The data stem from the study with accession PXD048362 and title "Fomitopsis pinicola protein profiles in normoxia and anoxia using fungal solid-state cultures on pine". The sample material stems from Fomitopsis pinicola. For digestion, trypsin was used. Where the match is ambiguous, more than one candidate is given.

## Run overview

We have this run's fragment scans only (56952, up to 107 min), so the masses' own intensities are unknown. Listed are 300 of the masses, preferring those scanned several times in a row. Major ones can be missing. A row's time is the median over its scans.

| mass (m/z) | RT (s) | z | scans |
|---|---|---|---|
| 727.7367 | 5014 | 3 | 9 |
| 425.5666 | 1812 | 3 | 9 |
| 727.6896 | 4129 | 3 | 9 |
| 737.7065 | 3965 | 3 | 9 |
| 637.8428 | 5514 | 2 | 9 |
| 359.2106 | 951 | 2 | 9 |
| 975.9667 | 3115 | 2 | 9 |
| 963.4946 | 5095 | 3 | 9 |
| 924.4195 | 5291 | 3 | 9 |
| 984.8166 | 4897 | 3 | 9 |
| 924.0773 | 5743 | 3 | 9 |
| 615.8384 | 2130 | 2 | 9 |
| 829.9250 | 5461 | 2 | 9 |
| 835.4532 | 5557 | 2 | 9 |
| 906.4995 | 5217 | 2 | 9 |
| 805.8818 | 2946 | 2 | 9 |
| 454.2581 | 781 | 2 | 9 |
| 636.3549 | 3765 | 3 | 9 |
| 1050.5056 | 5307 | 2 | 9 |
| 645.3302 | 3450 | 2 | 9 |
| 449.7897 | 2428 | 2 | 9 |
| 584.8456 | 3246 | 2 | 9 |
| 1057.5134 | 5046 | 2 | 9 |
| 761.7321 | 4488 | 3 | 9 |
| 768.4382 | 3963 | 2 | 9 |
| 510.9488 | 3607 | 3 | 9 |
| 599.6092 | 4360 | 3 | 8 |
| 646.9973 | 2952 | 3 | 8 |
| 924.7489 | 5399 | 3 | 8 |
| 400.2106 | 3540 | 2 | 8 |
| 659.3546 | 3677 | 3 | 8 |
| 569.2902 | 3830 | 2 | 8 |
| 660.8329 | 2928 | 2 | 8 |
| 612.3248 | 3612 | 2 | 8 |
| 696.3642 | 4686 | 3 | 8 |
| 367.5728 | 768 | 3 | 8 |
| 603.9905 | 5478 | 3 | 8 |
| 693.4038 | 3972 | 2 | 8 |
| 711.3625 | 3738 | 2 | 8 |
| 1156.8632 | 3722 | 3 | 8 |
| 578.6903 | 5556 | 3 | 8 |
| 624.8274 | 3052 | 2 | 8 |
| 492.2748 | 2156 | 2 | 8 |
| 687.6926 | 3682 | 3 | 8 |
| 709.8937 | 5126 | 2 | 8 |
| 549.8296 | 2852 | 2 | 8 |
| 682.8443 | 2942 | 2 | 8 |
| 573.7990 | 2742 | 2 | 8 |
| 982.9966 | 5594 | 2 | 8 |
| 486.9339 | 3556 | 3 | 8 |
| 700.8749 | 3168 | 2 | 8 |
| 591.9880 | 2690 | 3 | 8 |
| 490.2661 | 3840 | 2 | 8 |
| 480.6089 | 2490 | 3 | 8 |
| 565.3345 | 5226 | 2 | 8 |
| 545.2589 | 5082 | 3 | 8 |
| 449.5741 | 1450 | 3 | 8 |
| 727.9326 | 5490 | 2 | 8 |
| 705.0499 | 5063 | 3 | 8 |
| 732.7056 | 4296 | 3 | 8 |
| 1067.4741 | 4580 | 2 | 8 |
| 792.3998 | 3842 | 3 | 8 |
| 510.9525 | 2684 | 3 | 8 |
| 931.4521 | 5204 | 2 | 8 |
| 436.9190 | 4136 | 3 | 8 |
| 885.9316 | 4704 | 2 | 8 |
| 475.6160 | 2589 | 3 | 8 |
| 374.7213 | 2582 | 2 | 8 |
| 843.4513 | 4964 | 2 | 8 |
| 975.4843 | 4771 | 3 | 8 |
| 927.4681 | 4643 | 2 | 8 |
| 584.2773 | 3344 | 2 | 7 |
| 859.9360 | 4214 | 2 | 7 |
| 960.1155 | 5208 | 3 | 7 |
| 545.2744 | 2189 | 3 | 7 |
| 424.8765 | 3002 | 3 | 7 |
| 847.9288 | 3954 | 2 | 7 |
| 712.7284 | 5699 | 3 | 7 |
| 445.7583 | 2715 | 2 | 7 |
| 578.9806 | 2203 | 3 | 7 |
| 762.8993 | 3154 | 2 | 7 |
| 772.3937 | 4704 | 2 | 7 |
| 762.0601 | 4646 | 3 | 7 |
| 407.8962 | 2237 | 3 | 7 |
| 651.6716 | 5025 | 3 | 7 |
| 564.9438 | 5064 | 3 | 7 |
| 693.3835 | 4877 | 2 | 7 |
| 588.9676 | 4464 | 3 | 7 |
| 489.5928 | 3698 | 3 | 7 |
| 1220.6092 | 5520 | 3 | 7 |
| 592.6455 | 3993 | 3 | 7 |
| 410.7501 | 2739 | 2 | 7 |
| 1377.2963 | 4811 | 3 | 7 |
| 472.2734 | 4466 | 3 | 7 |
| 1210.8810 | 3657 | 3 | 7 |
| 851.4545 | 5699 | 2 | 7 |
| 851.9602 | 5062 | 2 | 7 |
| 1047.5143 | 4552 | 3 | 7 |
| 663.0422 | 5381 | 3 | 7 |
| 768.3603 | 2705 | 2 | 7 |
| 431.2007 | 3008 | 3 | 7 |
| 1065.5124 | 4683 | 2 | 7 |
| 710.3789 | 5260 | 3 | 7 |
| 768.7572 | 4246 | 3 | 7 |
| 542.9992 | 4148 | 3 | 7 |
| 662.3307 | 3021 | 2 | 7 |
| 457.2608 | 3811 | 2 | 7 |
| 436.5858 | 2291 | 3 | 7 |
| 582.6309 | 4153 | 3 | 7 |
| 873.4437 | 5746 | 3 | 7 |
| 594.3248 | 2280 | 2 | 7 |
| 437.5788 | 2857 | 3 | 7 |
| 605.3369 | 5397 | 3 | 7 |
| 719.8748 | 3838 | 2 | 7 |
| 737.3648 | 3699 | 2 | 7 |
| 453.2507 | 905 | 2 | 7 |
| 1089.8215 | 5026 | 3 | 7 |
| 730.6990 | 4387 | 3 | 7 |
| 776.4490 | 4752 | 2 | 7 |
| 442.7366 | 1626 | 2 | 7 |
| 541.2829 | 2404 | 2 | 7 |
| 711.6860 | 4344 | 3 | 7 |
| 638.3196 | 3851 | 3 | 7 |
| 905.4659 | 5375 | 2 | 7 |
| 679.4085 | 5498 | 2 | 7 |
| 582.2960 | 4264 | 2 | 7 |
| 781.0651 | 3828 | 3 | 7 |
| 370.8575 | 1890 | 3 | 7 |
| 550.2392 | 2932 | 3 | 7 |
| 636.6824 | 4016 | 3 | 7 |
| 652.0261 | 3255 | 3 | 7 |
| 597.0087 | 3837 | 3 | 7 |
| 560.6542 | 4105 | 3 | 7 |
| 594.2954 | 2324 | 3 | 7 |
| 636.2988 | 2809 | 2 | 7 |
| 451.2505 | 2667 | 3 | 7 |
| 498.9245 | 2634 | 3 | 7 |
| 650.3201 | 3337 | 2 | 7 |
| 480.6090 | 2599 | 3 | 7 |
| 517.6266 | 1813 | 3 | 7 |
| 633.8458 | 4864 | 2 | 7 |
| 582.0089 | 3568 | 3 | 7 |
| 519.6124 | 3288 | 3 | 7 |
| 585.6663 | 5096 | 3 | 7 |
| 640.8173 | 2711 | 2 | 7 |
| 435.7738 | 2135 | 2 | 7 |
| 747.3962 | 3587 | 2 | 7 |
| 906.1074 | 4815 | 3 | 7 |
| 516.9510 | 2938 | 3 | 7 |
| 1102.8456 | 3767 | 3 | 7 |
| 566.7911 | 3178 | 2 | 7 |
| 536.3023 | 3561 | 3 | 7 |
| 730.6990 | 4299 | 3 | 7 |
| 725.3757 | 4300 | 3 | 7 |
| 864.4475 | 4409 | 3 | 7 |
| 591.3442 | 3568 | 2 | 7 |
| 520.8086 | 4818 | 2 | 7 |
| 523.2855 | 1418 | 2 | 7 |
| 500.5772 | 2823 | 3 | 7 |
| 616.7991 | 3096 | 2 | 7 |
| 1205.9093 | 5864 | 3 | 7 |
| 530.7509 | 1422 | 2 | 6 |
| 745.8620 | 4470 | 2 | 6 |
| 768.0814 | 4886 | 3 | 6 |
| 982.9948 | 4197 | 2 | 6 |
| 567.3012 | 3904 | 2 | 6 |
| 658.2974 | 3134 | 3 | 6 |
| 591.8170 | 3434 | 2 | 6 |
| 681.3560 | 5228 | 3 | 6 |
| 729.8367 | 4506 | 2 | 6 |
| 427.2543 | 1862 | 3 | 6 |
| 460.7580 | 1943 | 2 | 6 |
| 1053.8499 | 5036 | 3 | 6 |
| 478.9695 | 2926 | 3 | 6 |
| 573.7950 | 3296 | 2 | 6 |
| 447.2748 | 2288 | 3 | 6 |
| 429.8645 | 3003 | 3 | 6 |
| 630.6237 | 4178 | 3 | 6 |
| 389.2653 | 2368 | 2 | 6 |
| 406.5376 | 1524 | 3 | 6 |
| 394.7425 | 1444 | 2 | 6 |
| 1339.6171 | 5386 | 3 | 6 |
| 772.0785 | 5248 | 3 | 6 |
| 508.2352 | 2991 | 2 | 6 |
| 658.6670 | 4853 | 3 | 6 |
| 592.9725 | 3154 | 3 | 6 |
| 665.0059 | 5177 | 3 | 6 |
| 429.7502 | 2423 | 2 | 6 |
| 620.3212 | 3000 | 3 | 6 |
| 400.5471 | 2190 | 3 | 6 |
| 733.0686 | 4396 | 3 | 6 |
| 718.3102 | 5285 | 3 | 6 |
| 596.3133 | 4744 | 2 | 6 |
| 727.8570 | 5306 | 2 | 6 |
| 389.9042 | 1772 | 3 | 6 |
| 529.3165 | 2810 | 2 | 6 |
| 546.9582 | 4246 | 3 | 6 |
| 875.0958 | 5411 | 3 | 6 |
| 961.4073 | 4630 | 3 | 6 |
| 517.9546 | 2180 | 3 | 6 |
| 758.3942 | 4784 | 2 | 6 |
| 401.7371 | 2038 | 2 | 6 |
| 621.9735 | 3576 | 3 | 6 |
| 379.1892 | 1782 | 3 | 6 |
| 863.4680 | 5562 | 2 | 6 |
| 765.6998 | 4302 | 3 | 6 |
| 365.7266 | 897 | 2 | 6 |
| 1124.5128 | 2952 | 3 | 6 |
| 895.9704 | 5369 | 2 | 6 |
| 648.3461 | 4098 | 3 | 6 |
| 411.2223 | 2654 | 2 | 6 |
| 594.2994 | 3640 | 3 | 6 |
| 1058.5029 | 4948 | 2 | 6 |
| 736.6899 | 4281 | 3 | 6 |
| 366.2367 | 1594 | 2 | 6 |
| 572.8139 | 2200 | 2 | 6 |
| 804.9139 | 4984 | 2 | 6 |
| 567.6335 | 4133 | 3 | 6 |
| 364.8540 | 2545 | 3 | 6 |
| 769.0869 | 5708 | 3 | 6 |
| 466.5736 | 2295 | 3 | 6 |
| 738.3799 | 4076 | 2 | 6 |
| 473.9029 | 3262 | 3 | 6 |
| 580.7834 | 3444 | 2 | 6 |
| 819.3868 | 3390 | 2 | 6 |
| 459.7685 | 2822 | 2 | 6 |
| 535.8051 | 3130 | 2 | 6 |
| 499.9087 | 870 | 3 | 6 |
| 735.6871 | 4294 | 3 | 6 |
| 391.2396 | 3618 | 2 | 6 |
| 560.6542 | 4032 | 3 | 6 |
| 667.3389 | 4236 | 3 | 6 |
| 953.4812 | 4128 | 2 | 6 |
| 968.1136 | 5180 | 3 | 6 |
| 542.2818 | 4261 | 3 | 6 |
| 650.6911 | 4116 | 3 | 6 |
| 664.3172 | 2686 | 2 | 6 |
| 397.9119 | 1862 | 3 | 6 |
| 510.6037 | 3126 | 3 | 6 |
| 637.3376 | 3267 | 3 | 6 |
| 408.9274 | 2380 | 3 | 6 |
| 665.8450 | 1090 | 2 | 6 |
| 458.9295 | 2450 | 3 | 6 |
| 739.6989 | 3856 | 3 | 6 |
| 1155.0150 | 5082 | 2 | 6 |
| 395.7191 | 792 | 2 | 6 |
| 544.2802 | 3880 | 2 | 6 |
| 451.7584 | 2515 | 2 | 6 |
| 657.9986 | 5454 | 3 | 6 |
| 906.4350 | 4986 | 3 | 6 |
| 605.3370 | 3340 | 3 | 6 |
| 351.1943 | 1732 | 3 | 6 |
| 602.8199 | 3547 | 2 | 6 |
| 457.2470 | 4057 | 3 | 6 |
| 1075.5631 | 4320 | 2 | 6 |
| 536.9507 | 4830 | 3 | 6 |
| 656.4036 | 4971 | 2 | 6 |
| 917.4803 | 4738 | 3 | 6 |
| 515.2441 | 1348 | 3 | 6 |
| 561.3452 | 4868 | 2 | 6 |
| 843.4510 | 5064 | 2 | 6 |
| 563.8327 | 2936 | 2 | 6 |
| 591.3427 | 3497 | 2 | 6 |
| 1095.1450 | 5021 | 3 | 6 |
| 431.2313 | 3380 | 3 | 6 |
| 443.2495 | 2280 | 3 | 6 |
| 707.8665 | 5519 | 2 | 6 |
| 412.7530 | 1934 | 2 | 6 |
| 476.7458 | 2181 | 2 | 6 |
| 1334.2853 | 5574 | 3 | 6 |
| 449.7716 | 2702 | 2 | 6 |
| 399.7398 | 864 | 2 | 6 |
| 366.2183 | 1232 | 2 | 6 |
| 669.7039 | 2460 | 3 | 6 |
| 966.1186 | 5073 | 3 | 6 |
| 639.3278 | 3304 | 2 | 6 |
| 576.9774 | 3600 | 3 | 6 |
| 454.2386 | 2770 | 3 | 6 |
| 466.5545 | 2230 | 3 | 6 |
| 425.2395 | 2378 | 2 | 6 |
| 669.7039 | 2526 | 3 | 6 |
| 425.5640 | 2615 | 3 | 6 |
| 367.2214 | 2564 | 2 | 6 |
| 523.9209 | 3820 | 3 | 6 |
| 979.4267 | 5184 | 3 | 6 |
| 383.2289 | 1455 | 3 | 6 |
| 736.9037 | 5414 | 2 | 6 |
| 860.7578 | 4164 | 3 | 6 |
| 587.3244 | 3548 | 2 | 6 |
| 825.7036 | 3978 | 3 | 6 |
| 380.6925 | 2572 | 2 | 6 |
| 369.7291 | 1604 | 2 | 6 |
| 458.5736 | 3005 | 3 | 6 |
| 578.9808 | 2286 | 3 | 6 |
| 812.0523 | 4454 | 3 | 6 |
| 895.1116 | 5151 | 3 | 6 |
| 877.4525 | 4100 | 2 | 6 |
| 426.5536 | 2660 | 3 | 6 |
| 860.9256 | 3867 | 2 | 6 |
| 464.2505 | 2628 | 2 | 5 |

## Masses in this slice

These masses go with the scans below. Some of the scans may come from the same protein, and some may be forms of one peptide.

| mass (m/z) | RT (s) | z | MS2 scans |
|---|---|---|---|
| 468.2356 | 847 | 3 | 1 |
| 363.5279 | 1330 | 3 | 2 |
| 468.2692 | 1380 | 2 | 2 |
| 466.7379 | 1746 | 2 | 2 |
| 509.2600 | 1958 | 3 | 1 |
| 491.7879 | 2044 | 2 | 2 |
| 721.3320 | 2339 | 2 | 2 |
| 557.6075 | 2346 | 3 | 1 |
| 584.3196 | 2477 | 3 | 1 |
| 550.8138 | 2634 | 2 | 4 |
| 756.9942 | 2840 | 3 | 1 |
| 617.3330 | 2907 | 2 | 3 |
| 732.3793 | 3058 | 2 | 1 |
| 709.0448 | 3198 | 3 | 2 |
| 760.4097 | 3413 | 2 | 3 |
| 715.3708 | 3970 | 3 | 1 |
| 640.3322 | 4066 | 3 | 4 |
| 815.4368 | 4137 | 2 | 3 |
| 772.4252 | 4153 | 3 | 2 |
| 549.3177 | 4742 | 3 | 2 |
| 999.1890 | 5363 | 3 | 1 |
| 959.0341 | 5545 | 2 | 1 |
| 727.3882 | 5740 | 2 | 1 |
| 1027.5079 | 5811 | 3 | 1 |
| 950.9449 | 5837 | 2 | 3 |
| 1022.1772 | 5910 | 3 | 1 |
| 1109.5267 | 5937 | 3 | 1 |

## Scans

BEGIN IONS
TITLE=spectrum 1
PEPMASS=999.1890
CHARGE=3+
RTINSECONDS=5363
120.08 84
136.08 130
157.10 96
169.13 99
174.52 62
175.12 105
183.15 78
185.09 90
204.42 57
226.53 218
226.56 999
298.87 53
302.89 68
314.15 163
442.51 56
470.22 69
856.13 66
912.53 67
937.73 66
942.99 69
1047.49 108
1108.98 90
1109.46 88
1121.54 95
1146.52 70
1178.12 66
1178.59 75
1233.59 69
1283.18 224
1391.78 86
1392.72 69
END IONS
What each peak is:
m/z 175.12: y1 +R
m/z 1391.78: y12
m/z 942.99: y17^2
m/z 1121.54: y21^2
m/z 1178.12: y22^2 +I
m/z 1283.18: y24^2 +PI
m/z 314.15: b3-H2O
m/z 120.08: Imm-F
m/z 136.08: Imm-Y
Possible identities: {"FSPVPIINAGDGIGEHPTQALLDTYTIR": "60%"}

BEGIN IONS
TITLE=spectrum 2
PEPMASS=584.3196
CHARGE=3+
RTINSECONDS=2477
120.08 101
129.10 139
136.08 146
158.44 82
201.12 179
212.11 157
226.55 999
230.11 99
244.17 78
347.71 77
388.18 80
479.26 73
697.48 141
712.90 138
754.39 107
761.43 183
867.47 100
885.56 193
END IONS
What each peak is:
m/z 244.17: y2 +PK
m/z 697.48: y6
m/z 885.56: y8 +ST
m/z 712.90: y14^2
m/z 761.43: y15^2 +P
m/z 230.11: b3 +ASA
m/z 754.39: b16^2
m/z 129.10: y1-H2O
m/z 212.11: b3-H2O
Possible identities: {"ASAPGGPNDVSTAILRPK": "90%"}

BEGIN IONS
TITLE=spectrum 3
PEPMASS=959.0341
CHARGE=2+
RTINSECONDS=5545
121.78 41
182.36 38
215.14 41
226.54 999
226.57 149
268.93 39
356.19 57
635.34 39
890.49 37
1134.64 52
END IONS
What each peak is:
m/z 1134.64: y10
m/z 356.19: b4
Possible identities: {"IGNALNVTGPFNIQFIAK": "60%"}

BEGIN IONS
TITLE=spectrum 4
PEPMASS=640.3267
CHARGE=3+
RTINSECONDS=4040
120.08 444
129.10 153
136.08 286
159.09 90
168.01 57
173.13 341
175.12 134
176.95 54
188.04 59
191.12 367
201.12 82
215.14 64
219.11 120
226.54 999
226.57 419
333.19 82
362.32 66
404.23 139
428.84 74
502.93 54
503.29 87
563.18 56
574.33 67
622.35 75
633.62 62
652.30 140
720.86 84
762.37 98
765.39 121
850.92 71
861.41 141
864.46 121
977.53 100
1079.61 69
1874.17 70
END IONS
What each peak is:
m/z 175.12: y1 +R
m/z 652.30: y5
m/z 765.39: y6 +L
m/z 864.46: y7 +V
m/z 977.53: y8 +L
m/z 850.92: y15^2
m/z 219.11: b2 +AF
m/z 720.86: y13-H2O^2
m/z 191.12: a2
m/z 120.08: Imm-F
m/z 136.08: Imm-Y
Possible identities: {"AFLEDGAHTLVLYNAER": "90%"}

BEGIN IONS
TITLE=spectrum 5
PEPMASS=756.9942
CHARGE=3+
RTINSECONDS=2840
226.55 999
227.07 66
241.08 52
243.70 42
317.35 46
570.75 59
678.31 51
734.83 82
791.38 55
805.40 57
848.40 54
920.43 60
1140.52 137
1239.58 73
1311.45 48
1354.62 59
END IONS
What each peak is:
m/z 805.40: y7
m/z 920.43: y8 +D
m/z 1140.52: y10 +GY
m/z 570.75: y10^2
m/z 1239.58: y11 +V
m/z 1354.62: y12 +D
m/z 734.83: y13^2 +N
m/z 791.38: y14^2 +L
m/z 848.40: y15^2 +N
m/z 227.07: b2-H2O
Possible identities: {"EDEEANLNDVGYDDIGGC(cam)RK": "90%"}

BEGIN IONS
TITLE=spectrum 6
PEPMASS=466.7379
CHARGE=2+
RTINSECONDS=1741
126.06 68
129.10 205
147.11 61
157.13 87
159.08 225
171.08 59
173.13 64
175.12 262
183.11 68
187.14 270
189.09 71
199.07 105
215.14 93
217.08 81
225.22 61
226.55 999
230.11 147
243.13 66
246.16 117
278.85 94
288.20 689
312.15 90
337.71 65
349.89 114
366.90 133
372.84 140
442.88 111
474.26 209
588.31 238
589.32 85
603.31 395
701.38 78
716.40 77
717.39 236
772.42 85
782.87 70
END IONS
What each peak is:
m/z 175.12: y1 +R
m/z 288.20: y2 +I
m/z 474.26: y4 +AD
m/z 603.31: y5 +E
m/z 716.40: y6 +I
m/z 217.08: b2 +ES
m/z 199.07: b2-H2O
m/z 312.15: b3-H2O
m/z 189.09: a2
Possible identities: {"ESIEADIR": "98%"}

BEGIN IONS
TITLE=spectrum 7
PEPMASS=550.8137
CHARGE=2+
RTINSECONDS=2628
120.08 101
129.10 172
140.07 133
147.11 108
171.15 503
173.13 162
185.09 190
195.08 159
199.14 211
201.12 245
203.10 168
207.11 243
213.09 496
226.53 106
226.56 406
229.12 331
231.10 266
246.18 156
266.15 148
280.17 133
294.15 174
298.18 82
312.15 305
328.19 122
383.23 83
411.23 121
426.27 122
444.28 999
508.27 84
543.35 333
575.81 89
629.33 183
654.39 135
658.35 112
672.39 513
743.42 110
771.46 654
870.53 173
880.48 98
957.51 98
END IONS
What each peak is:
m/z 147.11: y1 +K
m/z 246.18: y2 +V
m/z 444.28: y4 +PT
m/z 543.35: y5 +V
m/z 672.39: y6 +E
m/z 771.46: y7 +V
m/z 870.53: y8 +V
m/z 231.10: b2 +ET
m/z 129.10: y1-H2O
m/z 426.27: y4-H2O
m/z 654.39: y6-H2O
m/z 328.19: y6-NH3^2
m/z 213.09: b2-H2O
m/z 312.15: b3-H2O
m/z 411.23: b4-H2O
m/z 203.10: a2
m/z 171.15: internal-VV-CO
m/z 173.13: internal-TV-CO
m/z 199.14: internal-VV
m/z 201.12: internal-TV
m/z 229.12: internal-VE
m/z 280.17: internal-VPT-H2O
m/z 298.18: internal-VPT
Possible identities: {"ETVVEVPTVK": "99%"}

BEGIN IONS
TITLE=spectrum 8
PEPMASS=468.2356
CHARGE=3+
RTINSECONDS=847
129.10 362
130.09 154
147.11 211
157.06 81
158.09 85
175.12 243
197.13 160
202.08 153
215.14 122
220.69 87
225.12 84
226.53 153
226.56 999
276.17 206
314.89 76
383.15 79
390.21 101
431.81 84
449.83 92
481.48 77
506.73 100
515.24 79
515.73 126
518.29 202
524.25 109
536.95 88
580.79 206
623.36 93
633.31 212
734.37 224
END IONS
What each peak is:
m/z 175.12: y1 +R
m/z 276.17: y2 +T
m/z 390.21: y3 +N
m/z 524.25: y8^2
m/z 580.79: y9^2 +I
m/z 158.09: y1-NH3
m/z 515.24: y8-H2O^2
m/z 515.73: y8-NH3^2
m/z 225.12: b2-H2O
m/z 215.14: a2
Possible identities: {"EIIREEDQNTR": "95%"}

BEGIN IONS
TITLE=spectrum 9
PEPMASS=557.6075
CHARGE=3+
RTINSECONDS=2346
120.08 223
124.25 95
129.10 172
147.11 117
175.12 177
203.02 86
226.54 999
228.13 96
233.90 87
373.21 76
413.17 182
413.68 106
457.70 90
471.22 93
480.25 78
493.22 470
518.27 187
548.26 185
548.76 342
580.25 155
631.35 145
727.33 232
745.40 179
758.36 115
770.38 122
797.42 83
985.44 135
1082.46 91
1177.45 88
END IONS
What each peak is:
m/z 175.12: y1 +R
m/z 518.27: y4 +QQS
m/z 631.35: y5 +L
m/z 745.40: y6 +N
m/z 373.21: y6^2
m/z 580.25: b4
m/z 727.33: b5 +F
m/z 120.08: Imm-F
Possible identities: {"RYEMFAQNLQQSR": "99%"}

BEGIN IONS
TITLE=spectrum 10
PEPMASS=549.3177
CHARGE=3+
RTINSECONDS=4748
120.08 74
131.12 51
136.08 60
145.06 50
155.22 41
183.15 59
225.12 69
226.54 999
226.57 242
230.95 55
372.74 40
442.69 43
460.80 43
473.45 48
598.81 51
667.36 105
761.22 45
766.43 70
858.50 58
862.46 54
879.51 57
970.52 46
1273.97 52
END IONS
What each peak is:
m/z 667.36: y6
m/z 766.43: y7 +V
m/z 879.51: y8 +L
m/z 145.06: b2 +GS
Possible identities: {"GSDLAPILLVAGLHNR": "90%"}

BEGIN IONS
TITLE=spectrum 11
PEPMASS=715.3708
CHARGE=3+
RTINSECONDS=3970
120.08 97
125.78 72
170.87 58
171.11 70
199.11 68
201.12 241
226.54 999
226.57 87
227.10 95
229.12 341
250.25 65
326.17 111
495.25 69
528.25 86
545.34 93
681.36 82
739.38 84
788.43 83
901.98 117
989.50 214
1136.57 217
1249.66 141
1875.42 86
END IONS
What each peak is:
m/z 545.34: y4
m/z 989.50: y9
m/z 1136.57: y10 +F
m/z 1249.66: y11 +L
m/z 788.43: y14^2 +VVQ
m/z 229.12: b2 +VE
m/z 201.12: a2
m/z 199.11: internal-PE-CO
m/z 227.10: internal-PE
m/z 326.17: internal-PEV
m/z 120.08: Imm-F
Possible identities: {"VENPEVVQLFGGNTDKLER": "90%"}

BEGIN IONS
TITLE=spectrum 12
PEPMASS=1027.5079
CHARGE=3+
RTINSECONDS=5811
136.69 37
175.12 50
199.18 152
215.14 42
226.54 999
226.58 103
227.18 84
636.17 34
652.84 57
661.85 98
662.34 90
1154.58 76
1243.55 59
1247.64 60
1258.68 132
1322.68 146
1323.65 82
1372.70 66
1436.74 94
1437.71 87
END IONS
What each peak is:
m/z 175.12: y1 +R
m/z 1154.58: y9
m/z 1322.68: y11 +PA
m/z 661.85: y11^2
m/z 1436.74: y12 +N
m/z 227.18: b2 +LI
m/z 1258.68: y11-CH4SO
m/z 652.84: y11-H2O^2
m/z 1243.55: b12-NH3
m/z 199.18: a2
Possible identities: {"LIVDEATSDDNSVATLNPATM(ox)ETLQLFR": "60%"}

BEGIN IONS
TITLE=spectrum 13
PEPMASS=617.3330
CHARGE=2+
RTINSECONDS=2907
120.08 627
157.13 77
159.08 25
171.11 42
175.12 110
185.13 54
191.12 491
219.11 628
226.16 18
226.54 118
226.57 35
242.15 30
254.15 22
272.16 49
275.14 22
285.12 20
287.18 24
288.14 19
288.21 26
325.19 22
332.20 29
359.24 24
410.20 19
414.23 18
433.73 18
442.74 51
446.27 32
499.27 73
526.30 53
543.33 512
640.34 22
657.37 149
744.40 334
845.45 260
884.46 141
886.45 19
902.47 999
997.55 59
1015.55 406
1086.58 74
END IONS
What each peak is:
m/z 175.12: y1 +R
m/z 288.21: y2 +L
m/z 359.24: y3 +A
m/z 446.27: y4 +S
m/z 543.33: y5 +P
m/z 657.37: y6 +N
m/z 744.40: y7 +S
m/z 845.45: y8 +T
m/z 902.47: y9 +G
m/z 1015.55: y10 +L
m/z 1086.58: y11 +A
m/z 219.11: b2 +FA
m/z 332.20: b3 +L
m/z 526.30: y5-NH3
m/z 640.34: y6-NH3
m/z 414.23: y8-H2O^2
m/z 884.46: y9-H2O
m/z 442.74: y9-H2O^2
m/z 997.55: y10-H2O
m/z 499.27: y10-H2O^2
m/z 191.12: a2
m/z 157.13: internal-AL-CO
m/z 159.08: internal-GT
m/z 171.11: internal-LG
m/z 185.13: internal-AL
m/z 242.15: internal-ALG
m/z 120.08: Imm-F
Possible identities: {"FALGTSNPSALR": "99%"}

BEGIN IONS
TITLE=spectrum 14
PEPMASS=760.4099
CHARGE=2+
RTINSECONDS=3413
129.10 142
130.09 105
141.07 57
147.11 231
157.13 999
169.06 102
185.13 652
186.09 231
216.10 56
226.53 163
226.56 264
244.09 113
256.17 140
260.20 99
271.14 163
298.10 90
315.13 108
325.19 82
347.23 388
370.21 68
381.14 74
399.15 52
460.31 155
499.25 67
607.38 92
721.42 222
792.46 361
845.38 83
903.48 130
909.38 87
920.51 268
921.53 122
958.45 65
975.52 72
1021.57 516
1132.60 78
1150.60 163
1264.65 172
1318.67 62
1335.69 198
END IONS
What each peak is:
m/z 147.11: y1 +K
m/z 260.20: y2 +I
m/z 347.23: y3 +S
m/z 460.31: y4 +I
m/z 607.38: y5 +F
m/z 721.42: y6 +N
m/z 792.46: y7 +A
m/z 920.51: y8 +Q
m/z 1021.57: y9 +T
m/z 1264.65: y11 +NE
m/z 1335.69: y12 +A
m/z 185.13: b2 +AI
m/z 256.17: b3 +A
m/z 370.21: b4 +N
m/z 499.25: b5 +E
m/z 129.10: y1-H2O
m/z 130.09: y1-NH3
m/z 1132.60: y10-H2O
m/z 1318.67: y12-NH3
m/z 157.13: a2
m/z 186.09: internal-AN
m/z 216.10: internal-NE-CO
m/z 244.09: internal-NE
m/z 315.13: internal-ANE
Possible identities: {"AIANETQANFISIK": "99%"}

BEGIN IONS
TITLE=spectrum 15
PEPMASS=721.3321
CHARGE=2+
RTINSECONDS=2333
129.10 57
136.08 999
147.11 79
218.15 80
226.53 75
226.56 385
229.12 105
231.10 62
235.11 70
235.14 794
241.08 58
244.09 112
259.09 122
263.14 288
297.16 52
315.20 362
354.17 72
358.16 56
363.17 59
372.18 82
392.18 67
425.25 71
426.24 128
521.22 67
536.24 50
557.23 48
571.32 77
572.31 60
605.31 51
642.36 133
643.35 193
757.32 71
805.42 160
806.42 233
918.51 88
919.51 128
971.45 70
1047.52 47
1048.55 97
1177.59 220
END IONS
What each peak is: none
Possible identities: none found
Seems to contain ions of: YVEELYAQQPAK [z=2] - y1 147.11, y2 218.15, b2 263.14, y3 315.20, b3 392.18, b4 521.22, y5 571.32, y6 642.36, y7 805.42, y8 918.51

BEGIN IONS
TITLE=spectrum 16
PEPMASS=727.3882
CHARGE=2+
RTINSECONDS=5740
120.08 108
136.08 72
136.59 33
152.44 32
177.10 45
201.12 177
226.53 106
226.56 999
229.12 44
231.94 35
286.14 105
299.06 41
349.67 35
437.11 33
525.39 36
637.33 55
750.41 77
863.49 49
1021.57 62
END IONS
What each peak is:
m/z 637.33: y5
m/z 750.41: y6 +L
m/z 863.49: y7 +I
m/z 1021.57: y9 +GT
m/z 229.12: b2 +DL
m/z 286.14: b3 +G
m/z 201.12: a2
m/z 120.08: Imm-F
Possible identities: {"DLGFGTILNFQTK": "99%"}

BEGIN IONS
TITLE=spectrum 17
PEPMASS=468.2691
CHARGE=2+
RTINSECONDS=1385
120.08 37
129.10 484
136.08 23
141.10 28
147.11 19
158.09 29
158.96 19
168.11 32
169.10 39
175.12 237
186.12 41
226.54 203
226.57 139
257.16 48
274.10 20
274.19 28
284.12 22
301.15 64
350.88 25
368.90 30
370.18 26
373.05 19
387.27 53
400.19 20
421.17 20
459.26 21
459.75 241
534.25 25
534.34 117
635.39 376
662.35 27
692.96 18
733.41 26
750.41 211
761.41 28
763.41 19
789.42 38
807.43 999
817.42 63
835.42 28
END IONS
What each peak is:
m/z 175.12: y1 +R
m/z 274.19: y2 +V
m/z 387.27: y3 +L
m/z 534.34: y4 +F
m/z 635.39: y5 +T
m/z 750.41: y6 +D
m/z 807.43: y7 +G
m/z 186.12: b2 +KG
m/z 301.15: b3 +D
m/z 662.35: b6 +TFL
m/z 761.41: b7 +V
m/z 158.09: y1-NH3
m/z 257.16: y2-NH3
m/z 789.42: y7-H2O
m/z 168.11: b2-H2O
m/z 169.10: b2-NH3
m/z 284.12: b3-NH3
m/z 459.26: parent-H2O^2
m/z 459.75: parent-NH3^2
m/z 274.10: internal-GDT
m/z 421.17: internal-GDTF
m/z 120.08: Imm-F
Possible identities: {"KGDTFLVR": "99%"}

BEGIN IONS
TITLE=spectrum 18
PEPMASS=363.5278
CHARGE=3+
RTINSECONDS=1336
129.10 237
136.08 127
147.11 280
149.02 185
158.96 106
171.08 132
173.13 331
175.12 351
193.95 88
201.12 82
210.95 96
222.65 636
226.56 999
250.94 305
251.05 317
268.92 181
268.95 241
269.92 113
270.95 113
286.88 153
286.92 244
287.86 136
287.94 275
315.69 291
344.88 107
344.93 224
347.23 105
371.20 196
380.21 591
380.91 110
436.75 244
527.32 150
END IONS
What each peak is:
m/z 175.12: y1 +R
m/z 222.65: y3^2 +IR
m/z 315.69: y5^2 +AD
m/z 380.21: y6^2 +E
m/z 436.75: y7^2 +I
m/z 371.20: y6-H2O^2
Possible identities: {"ESIEADIRR": "98%"}

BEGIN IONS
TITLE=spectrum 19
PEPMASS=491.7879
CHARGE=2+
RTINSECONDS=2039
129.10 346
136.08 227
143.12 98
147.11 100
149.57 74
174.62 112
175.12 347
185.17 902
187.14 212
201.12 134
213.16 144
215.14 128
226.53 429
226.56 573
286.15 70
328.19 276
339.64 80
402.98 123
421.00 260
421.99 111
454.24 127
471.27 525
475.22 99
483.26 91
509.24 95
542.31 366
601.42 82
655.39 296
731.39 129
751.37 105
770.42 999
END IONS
What each peak is:
m/z 175.12: y1 +R
m/z 471.27: y4 +PAQ
m/z 542.31: y5 +A
m/z 655.39: y6 +L
m/z 770.42: y7 +D
m/z 213.16: b2 +LV
m/z 328.19: b3 +D
m/z 286.15: y2-NH3
m/z 454.24: y4-NH3
m/z 185.17: a2
Possible identities: {"LVDLAPAQR": "99%"}

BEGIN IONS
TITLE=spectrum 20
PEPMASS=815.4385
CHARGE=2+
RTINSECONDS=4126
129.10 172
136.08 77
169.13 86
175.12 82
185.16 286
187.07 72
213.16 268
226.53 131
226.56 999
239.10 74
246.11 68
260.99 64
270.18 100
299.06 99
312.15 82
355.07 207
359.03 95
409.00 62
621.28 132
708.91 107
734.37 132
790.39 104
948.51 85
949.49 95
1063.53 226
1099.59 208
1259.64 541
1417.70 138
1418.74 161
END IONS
What each peak is:
m/z 175.12: y1 +R
m/z 621.28: y5
m/z 734.37: y6 +I
m/z 948.51: y8 +TI
m/z 1063.53: y9 +D
m/z 1259.64: y11 +PV
m/z 1417.70: y13 +GT
m/z 213.16: b2 +VL
m/z 270.18: b3 +G
m/z 185.16: a2
m/z 312.15: internal-PVD
Possible identities: {"VLGTPVDTIITTEDR": "99%"}

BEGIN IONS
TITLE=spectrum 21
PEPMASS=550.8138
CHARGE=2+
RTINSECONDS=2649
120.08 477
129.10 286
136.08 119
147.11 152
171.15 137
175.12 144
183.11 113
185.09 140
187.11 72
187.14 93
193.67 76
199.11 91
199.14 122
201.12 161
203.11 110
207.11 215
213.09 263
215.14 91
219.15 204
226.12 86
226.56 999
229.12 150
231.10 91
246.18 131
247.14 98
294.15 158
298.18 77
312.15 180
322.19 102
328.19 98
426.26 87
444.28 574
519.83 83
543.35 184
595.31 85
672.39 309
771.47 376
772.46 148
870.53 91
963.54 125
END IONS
Same precursor as scan 7 and at about the same time. The peaks in common include scan 7's b2, y1, y2, y4, y5, y6, y7 and y8.
What each peak is:
m/z 147.11: y1 +K
m/z 246.18: y2 +V
m/z 444.28: y4 +PT
m/z 543.35: y5 +V
m/z 672.39: y6 +E
m/z 771.47: y7 +V
m/z 870.53: y8 +V
m/z 231.10: b2 +ET
m/z 129.10: y1-H2O
m/z 426.26: y4-H2O
m/z 328.19: y6-NH3^2
m/z 213.09: b2-H2O
m/z 312.15: b3-H2O
m/z 203.11: a2
Possible identities: {"ETVVEVPTVK": "99%"}

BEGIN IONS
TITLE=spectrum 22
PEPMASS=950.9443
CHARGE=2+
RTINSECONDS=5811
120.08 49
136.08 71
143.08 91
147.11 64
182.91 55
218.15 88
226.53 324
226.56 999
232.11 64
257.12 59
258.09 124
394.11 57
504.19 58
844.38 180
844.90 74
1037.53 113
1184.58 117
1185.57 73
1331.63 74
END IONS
What each peak is:
m/z 147.11: y1 +K
m/z 218.15: y2 +A
m/z 1037.53: y9
m/z 1184.58: y10 +F
m/z 1331.63: y11 +M(ox)
m/z 844.38: y14^2 +PC(cam)V
m/z 143.08: b2 +AA
m/z 504.19: internal-PC(cam)VM(ox)
m/z 120.08: Imm-F
Possible identities: {"AAAPC(cam)VM(ox)FFDELDSIAK": "90%"}

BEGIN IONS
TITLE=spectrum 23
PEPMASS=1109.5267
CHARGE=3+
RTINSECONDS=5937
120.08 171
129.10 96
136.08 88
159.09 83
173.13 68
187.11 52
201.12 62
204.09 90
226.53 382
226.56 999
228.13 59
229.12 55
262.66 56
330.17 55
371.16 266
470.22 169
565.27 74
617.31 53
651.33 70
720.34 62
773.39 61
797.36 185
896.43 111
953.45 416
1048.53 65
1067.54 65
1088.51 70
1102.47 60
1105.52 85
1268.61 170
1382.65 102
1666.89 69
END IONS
What each peak is:
m/z 565.27: y4
m/z 797.36: y6 +TM
m/z 896.43: y7 +V
m/z 953.45: y8 +G
m/z 1268.61: y11 +DSL
m/z 1048.53: y9-H2O
m/z 330.17: internal-DTI
m/z 120.08: Imm-F
Possible identities: {"EKMDLIDLDEDTIDAEVLDSLGVTMENFR": "60%"}

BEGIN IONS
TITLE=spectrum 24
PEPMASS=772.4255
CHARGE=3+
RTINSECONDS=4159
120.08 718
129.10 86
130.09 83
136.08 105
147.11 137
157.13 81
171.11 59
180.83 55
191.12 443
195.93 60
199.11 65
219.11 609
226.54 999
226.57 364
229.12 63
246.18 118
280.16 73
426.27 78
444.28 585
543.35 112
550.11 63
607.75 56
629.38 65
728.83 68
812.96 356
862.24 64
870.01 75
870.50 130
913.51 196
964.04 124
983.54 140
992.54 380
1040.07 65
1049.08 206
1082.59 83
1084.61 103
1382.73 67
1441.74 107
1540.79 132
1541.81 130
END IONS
Against scan 21, the neutral mass is about 1214.64 Da heavier. The peaks in common include scan 21's y1, y2, y4 and y5.
What each peak is:
m/z 147.11: y1 +K
m/z 246.18: y2 +V
m/z 444.28: y4 +PT
m/z 543.35: y5 +V
m/z 812.96: y15^2
m/z 913.51: y17^2 +SN
m/z 964.04: y18^2 +T
m/z 992.54: y19^2 +G
m/z 1049.08: y20^2 +L
m/z 1084.61: y21^2 +A
m/z 219.11: b2 +FA
m/z 129.10: y1-H2O
m/z 130.09: y1-NH3
m/z 426.27: y4-H2O
m/z 983.54: y19-H2O^2
m/z 191.12: a2
m/z 171.11: internal-LG
m/z 199.11: internal-PT
m/z 229.12: internal-VE
m/z 120.08: Imm-F
Possible identities: {"FALGTSNPSALRETVVEVPTVK": "99%"}

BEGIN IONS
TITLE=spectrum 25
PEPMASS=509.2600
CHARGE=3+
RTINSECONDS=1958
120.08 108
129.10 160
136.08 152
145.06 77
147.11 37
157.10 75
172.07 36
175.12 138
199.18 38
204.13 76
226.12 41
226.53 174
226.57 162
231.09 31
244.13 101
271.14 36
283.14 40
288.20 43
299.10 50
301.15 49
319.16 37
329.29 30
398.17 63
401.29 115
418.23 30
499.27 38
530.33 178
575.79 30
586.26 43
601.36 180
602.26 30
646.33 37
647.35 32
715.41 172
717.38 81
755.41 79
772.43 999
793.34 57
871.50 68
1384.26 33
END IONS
What each peak is:
m/z 147.11: y1 +K
m/z 204.13: y2 +G
m/z 319.16: y3 +D
m/z 418.23: y4 +V
m/z 646.33: y6 +EV
m/z 717.38: b6
m/z 129.10: y1-H2O
m/z 301.15: y3-H2O
m/z 120.08: Imm-F
m/z 136.08: Imm-Y
Possible identities: {"FIRDQGYEVVDGK": "99%"}
Probably mixed in: SGVGNAELLR [z=2] - b2 145.06, y1 175.12, b3 244.13, y2 288.20, y3 401.29, y4 530.33, y6 715.41, y7 772.43, y8 871.50

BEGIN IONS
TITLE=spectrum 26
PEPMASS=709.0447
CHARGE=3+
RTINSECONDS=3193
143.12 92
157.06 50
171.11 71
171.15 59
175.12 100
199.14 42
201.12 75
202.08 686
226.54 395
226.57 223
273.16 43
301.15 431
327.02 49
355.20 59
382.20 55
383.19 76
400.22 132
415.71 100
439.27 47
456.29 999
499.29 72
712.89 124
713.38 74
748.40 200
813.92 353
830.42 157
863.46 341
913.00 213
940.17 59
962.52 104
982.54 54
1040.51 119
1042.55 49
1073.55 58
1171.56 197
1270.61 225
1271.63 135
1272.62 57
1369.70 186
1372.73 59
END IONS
What each peak is:
m/z 175.12: y1 +R
m/z 456.29: y4 +PAL
m/z 982.54: y9
m/z 712.89: y13^2
m/z 748.40: y14^2 +A
m/z 813.92: y15^2 +M
m/z 863.46: y16^2 +V
m/z 913.00: y17^2 +V
m/z 962.52: y18^2 +V
m/z 202.08: b2 +SN
m/z 301.15: b3 +V
m/z 400.22: b4 +V
m/z 499.29: b5 +V
m/z 439.27: y4-NH3
m/z 382.20: b4-H2O
m/z 383.19: b4-NH3
m/z 273.16: a3
m/z 171.15: internal-VV-CO
m/z 199.14: internal-VV
m/z 201.12: internal-SI
Possible identities: {"SNVVVMAATNRPNSIDPALR": "90%"}

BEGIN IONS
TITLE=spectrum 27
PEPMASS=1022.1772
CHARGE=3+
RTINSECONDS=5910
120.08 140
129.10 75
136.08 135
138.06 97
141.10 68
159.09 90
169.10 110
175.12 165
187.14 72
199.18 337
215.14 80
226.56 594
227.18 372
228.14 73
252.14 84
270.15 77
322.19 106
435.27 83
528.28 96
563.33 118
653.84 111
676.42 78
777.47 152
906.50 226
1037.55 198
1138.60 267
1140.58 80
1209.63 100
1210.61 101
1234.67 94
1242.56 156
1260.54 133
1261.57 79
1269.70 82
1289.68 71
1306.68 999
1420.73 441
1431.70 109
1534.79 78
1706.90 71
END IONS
What each peak is:
m/z 175.12: y1 +R
m/z 322.19: y2 +F
m/z 435.27: y3 +L
m/z 563.33: y4 +Q
m/z 676.42: y5 +L
m/z 777.47: y6 +T
m/z 906.50: y7 +E
m/z 1037.55: y8 +M
m/z 1138.60: y9 +T
m/z 1209.63: y10 +A
m/z 1306.68: y11 +P
m/z 653.84: y11^2
m/z 1420.73: y12 +N
m/z 227.18: b2 +LI
m/z 1242.56: b12-H2O
m/z 199.18: a2
m/z 141.10: internal-PA-CO
m/z 169.10: internal-PA
m/z 187.14: internal-TL-CO
m/z 215.14: internal-TL
m/z 228.14: internal-LN
m/z 252.14: internal-PAT-H2O
m/z 270.15: internal-PAT
m/z 120.08: Imm-F
Possible identities: {"LIVDEATSDDNSVATLNPATMETLQLFR": "99%"}

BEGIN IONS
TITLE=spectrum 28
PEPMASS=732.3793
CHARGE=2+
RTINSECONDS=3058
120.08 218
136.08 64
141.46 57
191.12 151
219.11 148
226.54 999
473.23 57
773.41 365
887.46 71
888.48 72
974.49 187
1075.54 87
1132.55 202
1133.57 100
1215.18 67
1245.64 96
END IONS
Compared with scan 13, the neutral mass is about 230.09 Da heavier. Recurring here: that scan's b2. Shifted by that mass: that scan's y5 to 773.41 (y7 here), y6 to 887.46 (y8 here), y7 to 974.49 (y9 here), y8 to 1075.54 (y10 here), y9 to 1132.55 (y11 here).
What each peak is:
m/z 773.41: y7
m/z 887.46: y8 +N
m/z 974.49: y9 +S
m/z 1075.54: y10 +T
m/z 1132.55: y11 +G
m/z 1245.64: y12 +L
m/z 219.11: b2 +FA
m/z 191.12: a2
m/z 120.08: Imm-F
Possible identities: {"FALGTSNPSALRET": "90%"}

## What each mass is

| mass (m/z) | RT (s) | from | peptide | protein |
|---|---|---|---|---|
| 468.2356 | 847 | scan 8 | EIIREEDQNTR | 1,3-beta-glucan synthase (S8EG21) |
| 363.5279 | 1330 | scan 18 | ESIEADIRR | AAA ATPase (S8FSC3) |
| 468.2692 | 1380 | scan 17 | KGDTFLVR | AAA ATPase (S8FSC3) |
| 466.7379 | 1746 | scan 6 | ESIEADIR | AAA ATPase (S8FSC3) |
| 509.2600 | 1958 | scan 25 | FIRDQGYEVVDGK | 1,3-beta-glucan synthase (S8EG21) |
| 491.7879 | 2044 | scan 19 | LVDLAPAQR | 1,3-beta-glucan synthase (S8EG21) |
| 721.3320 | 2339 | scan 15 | not assigned | - |
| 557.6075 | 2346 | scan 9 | RYEMFAQNLQQSR | AAA ATPase (S8FSC3) |
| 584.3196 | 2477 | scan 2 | ASAPGGPNDVSTAILRPK | AAA ATPase (S8FSC3) |
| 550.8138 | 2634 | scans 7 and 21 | ETVVEVPTVK | AAA ATPase (S8FSC3) |
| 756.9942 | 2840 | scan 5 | EDEEANLNDVGYDDIGGC(cam)RK | AAA ATPase (S8FSC3) |
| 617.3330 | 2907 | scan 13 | FALGTSNPSALR | AAA ATPase (S8FSC3) |
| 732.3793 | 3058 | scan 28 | FALGTSNPSALRET | AAA ATPase (S8FSC3) |
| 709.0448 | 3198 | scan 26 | SNVVVMAATNRPNSIDPALR | AAA ATPase (S8FSC3) |
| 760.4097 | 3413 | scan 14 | AIANETQANFISIK | AAA ATPase (S8FSC3) |
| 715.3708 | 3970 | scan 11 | VENPEVVQLFGGNTDKLER | 1,3-beta-glucan synthase (S8EG21) |
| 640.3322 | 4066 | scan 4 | AFLEDGAHTLVLYNAER | Cytoplasmic protein (S8EHG4) |
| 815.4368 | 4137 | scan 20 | VLGTPVDTIITTEDR | Uncharacterized protein (S8F3K6) |
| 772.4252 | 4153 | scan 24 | FALGTSNPSALRETVVEVPTVK | AAA ATPase (S8FSC3) |
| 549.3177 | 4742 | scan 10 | GSDLAPILLVAGLHNR | Uncharacterized protein (S8F3K6) |
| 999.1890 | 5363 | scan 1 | FSPVPIINAGDGIGEHPTQALLDTYTIR (uncertain) | Uncharacterized protein (S8F3K6), if the peptide is right |
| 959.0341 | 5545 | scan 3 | IGNALNVTGPFNIQFIAK (uncertain) | Uncharacterized protein (S8F3K6), if the peptide is right |
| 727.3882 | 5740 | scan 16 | DLGFGTILNFQTK | 1,3-beta-glucan synthase (S8EG21) |
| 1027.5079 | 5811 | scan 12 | LIVDEATSDDNSVATLNPATM(ox)ETLQLFR (uncertain) | AAA ATPase (S8FSC3), if the peptide is right |
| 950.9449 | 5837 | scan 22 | AAAPC(cam)VM(ox)FFDELDSIAK | AAA ATPase (S8FSC3) |
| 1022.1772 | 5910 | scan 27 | LIVDEATSDDNSVATLNPATMETLQLFR | AAA ATPase (S8FSC3) |
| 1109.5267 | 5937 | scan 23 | EKMDLIDLDEDTIDAEVLDSLGVTMENFR (uncertain) | AAA ATPase (S8FSC3), if the peptide is right |

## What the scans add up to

- Scans 2, 5, 6, 7, 9, 13, 14, 17, 18, 21, 22, 24, 26, 27 and 28: 14 peptides of AAA ATPase (FOMPIDRAFT_1023434, S8FSC3, Fomitopsis schrenkii). These scans cover residues 13-30, 36-63, 158-165, 202-221, 349-368, 464-485, 540-553, 578-594, 711-719 and 773-785 of its 823 residues. Scans 12 and 23 may belong here too.
- Scans 8, 11, 16, 19 and 25: 5 peptides of 1,3-beta-glucan synthase (FOMPIDRAFT_78799, S8EG21, Fomitopsis schrenkii). These scans cover residues 323-335, 373-381, 809-819, 919-937 and 1197-1209 of its 1777 residues.
- Scans 10 and 20: 2 peptides of Uncharacterized protein (FOMPIDRAFT_100664, S8F3K6, Fomitopsis schrenkii). These scans cover residues 593-607 and 1681-1696 of its 2248 residues. Scans 1 and 3 may belong here too.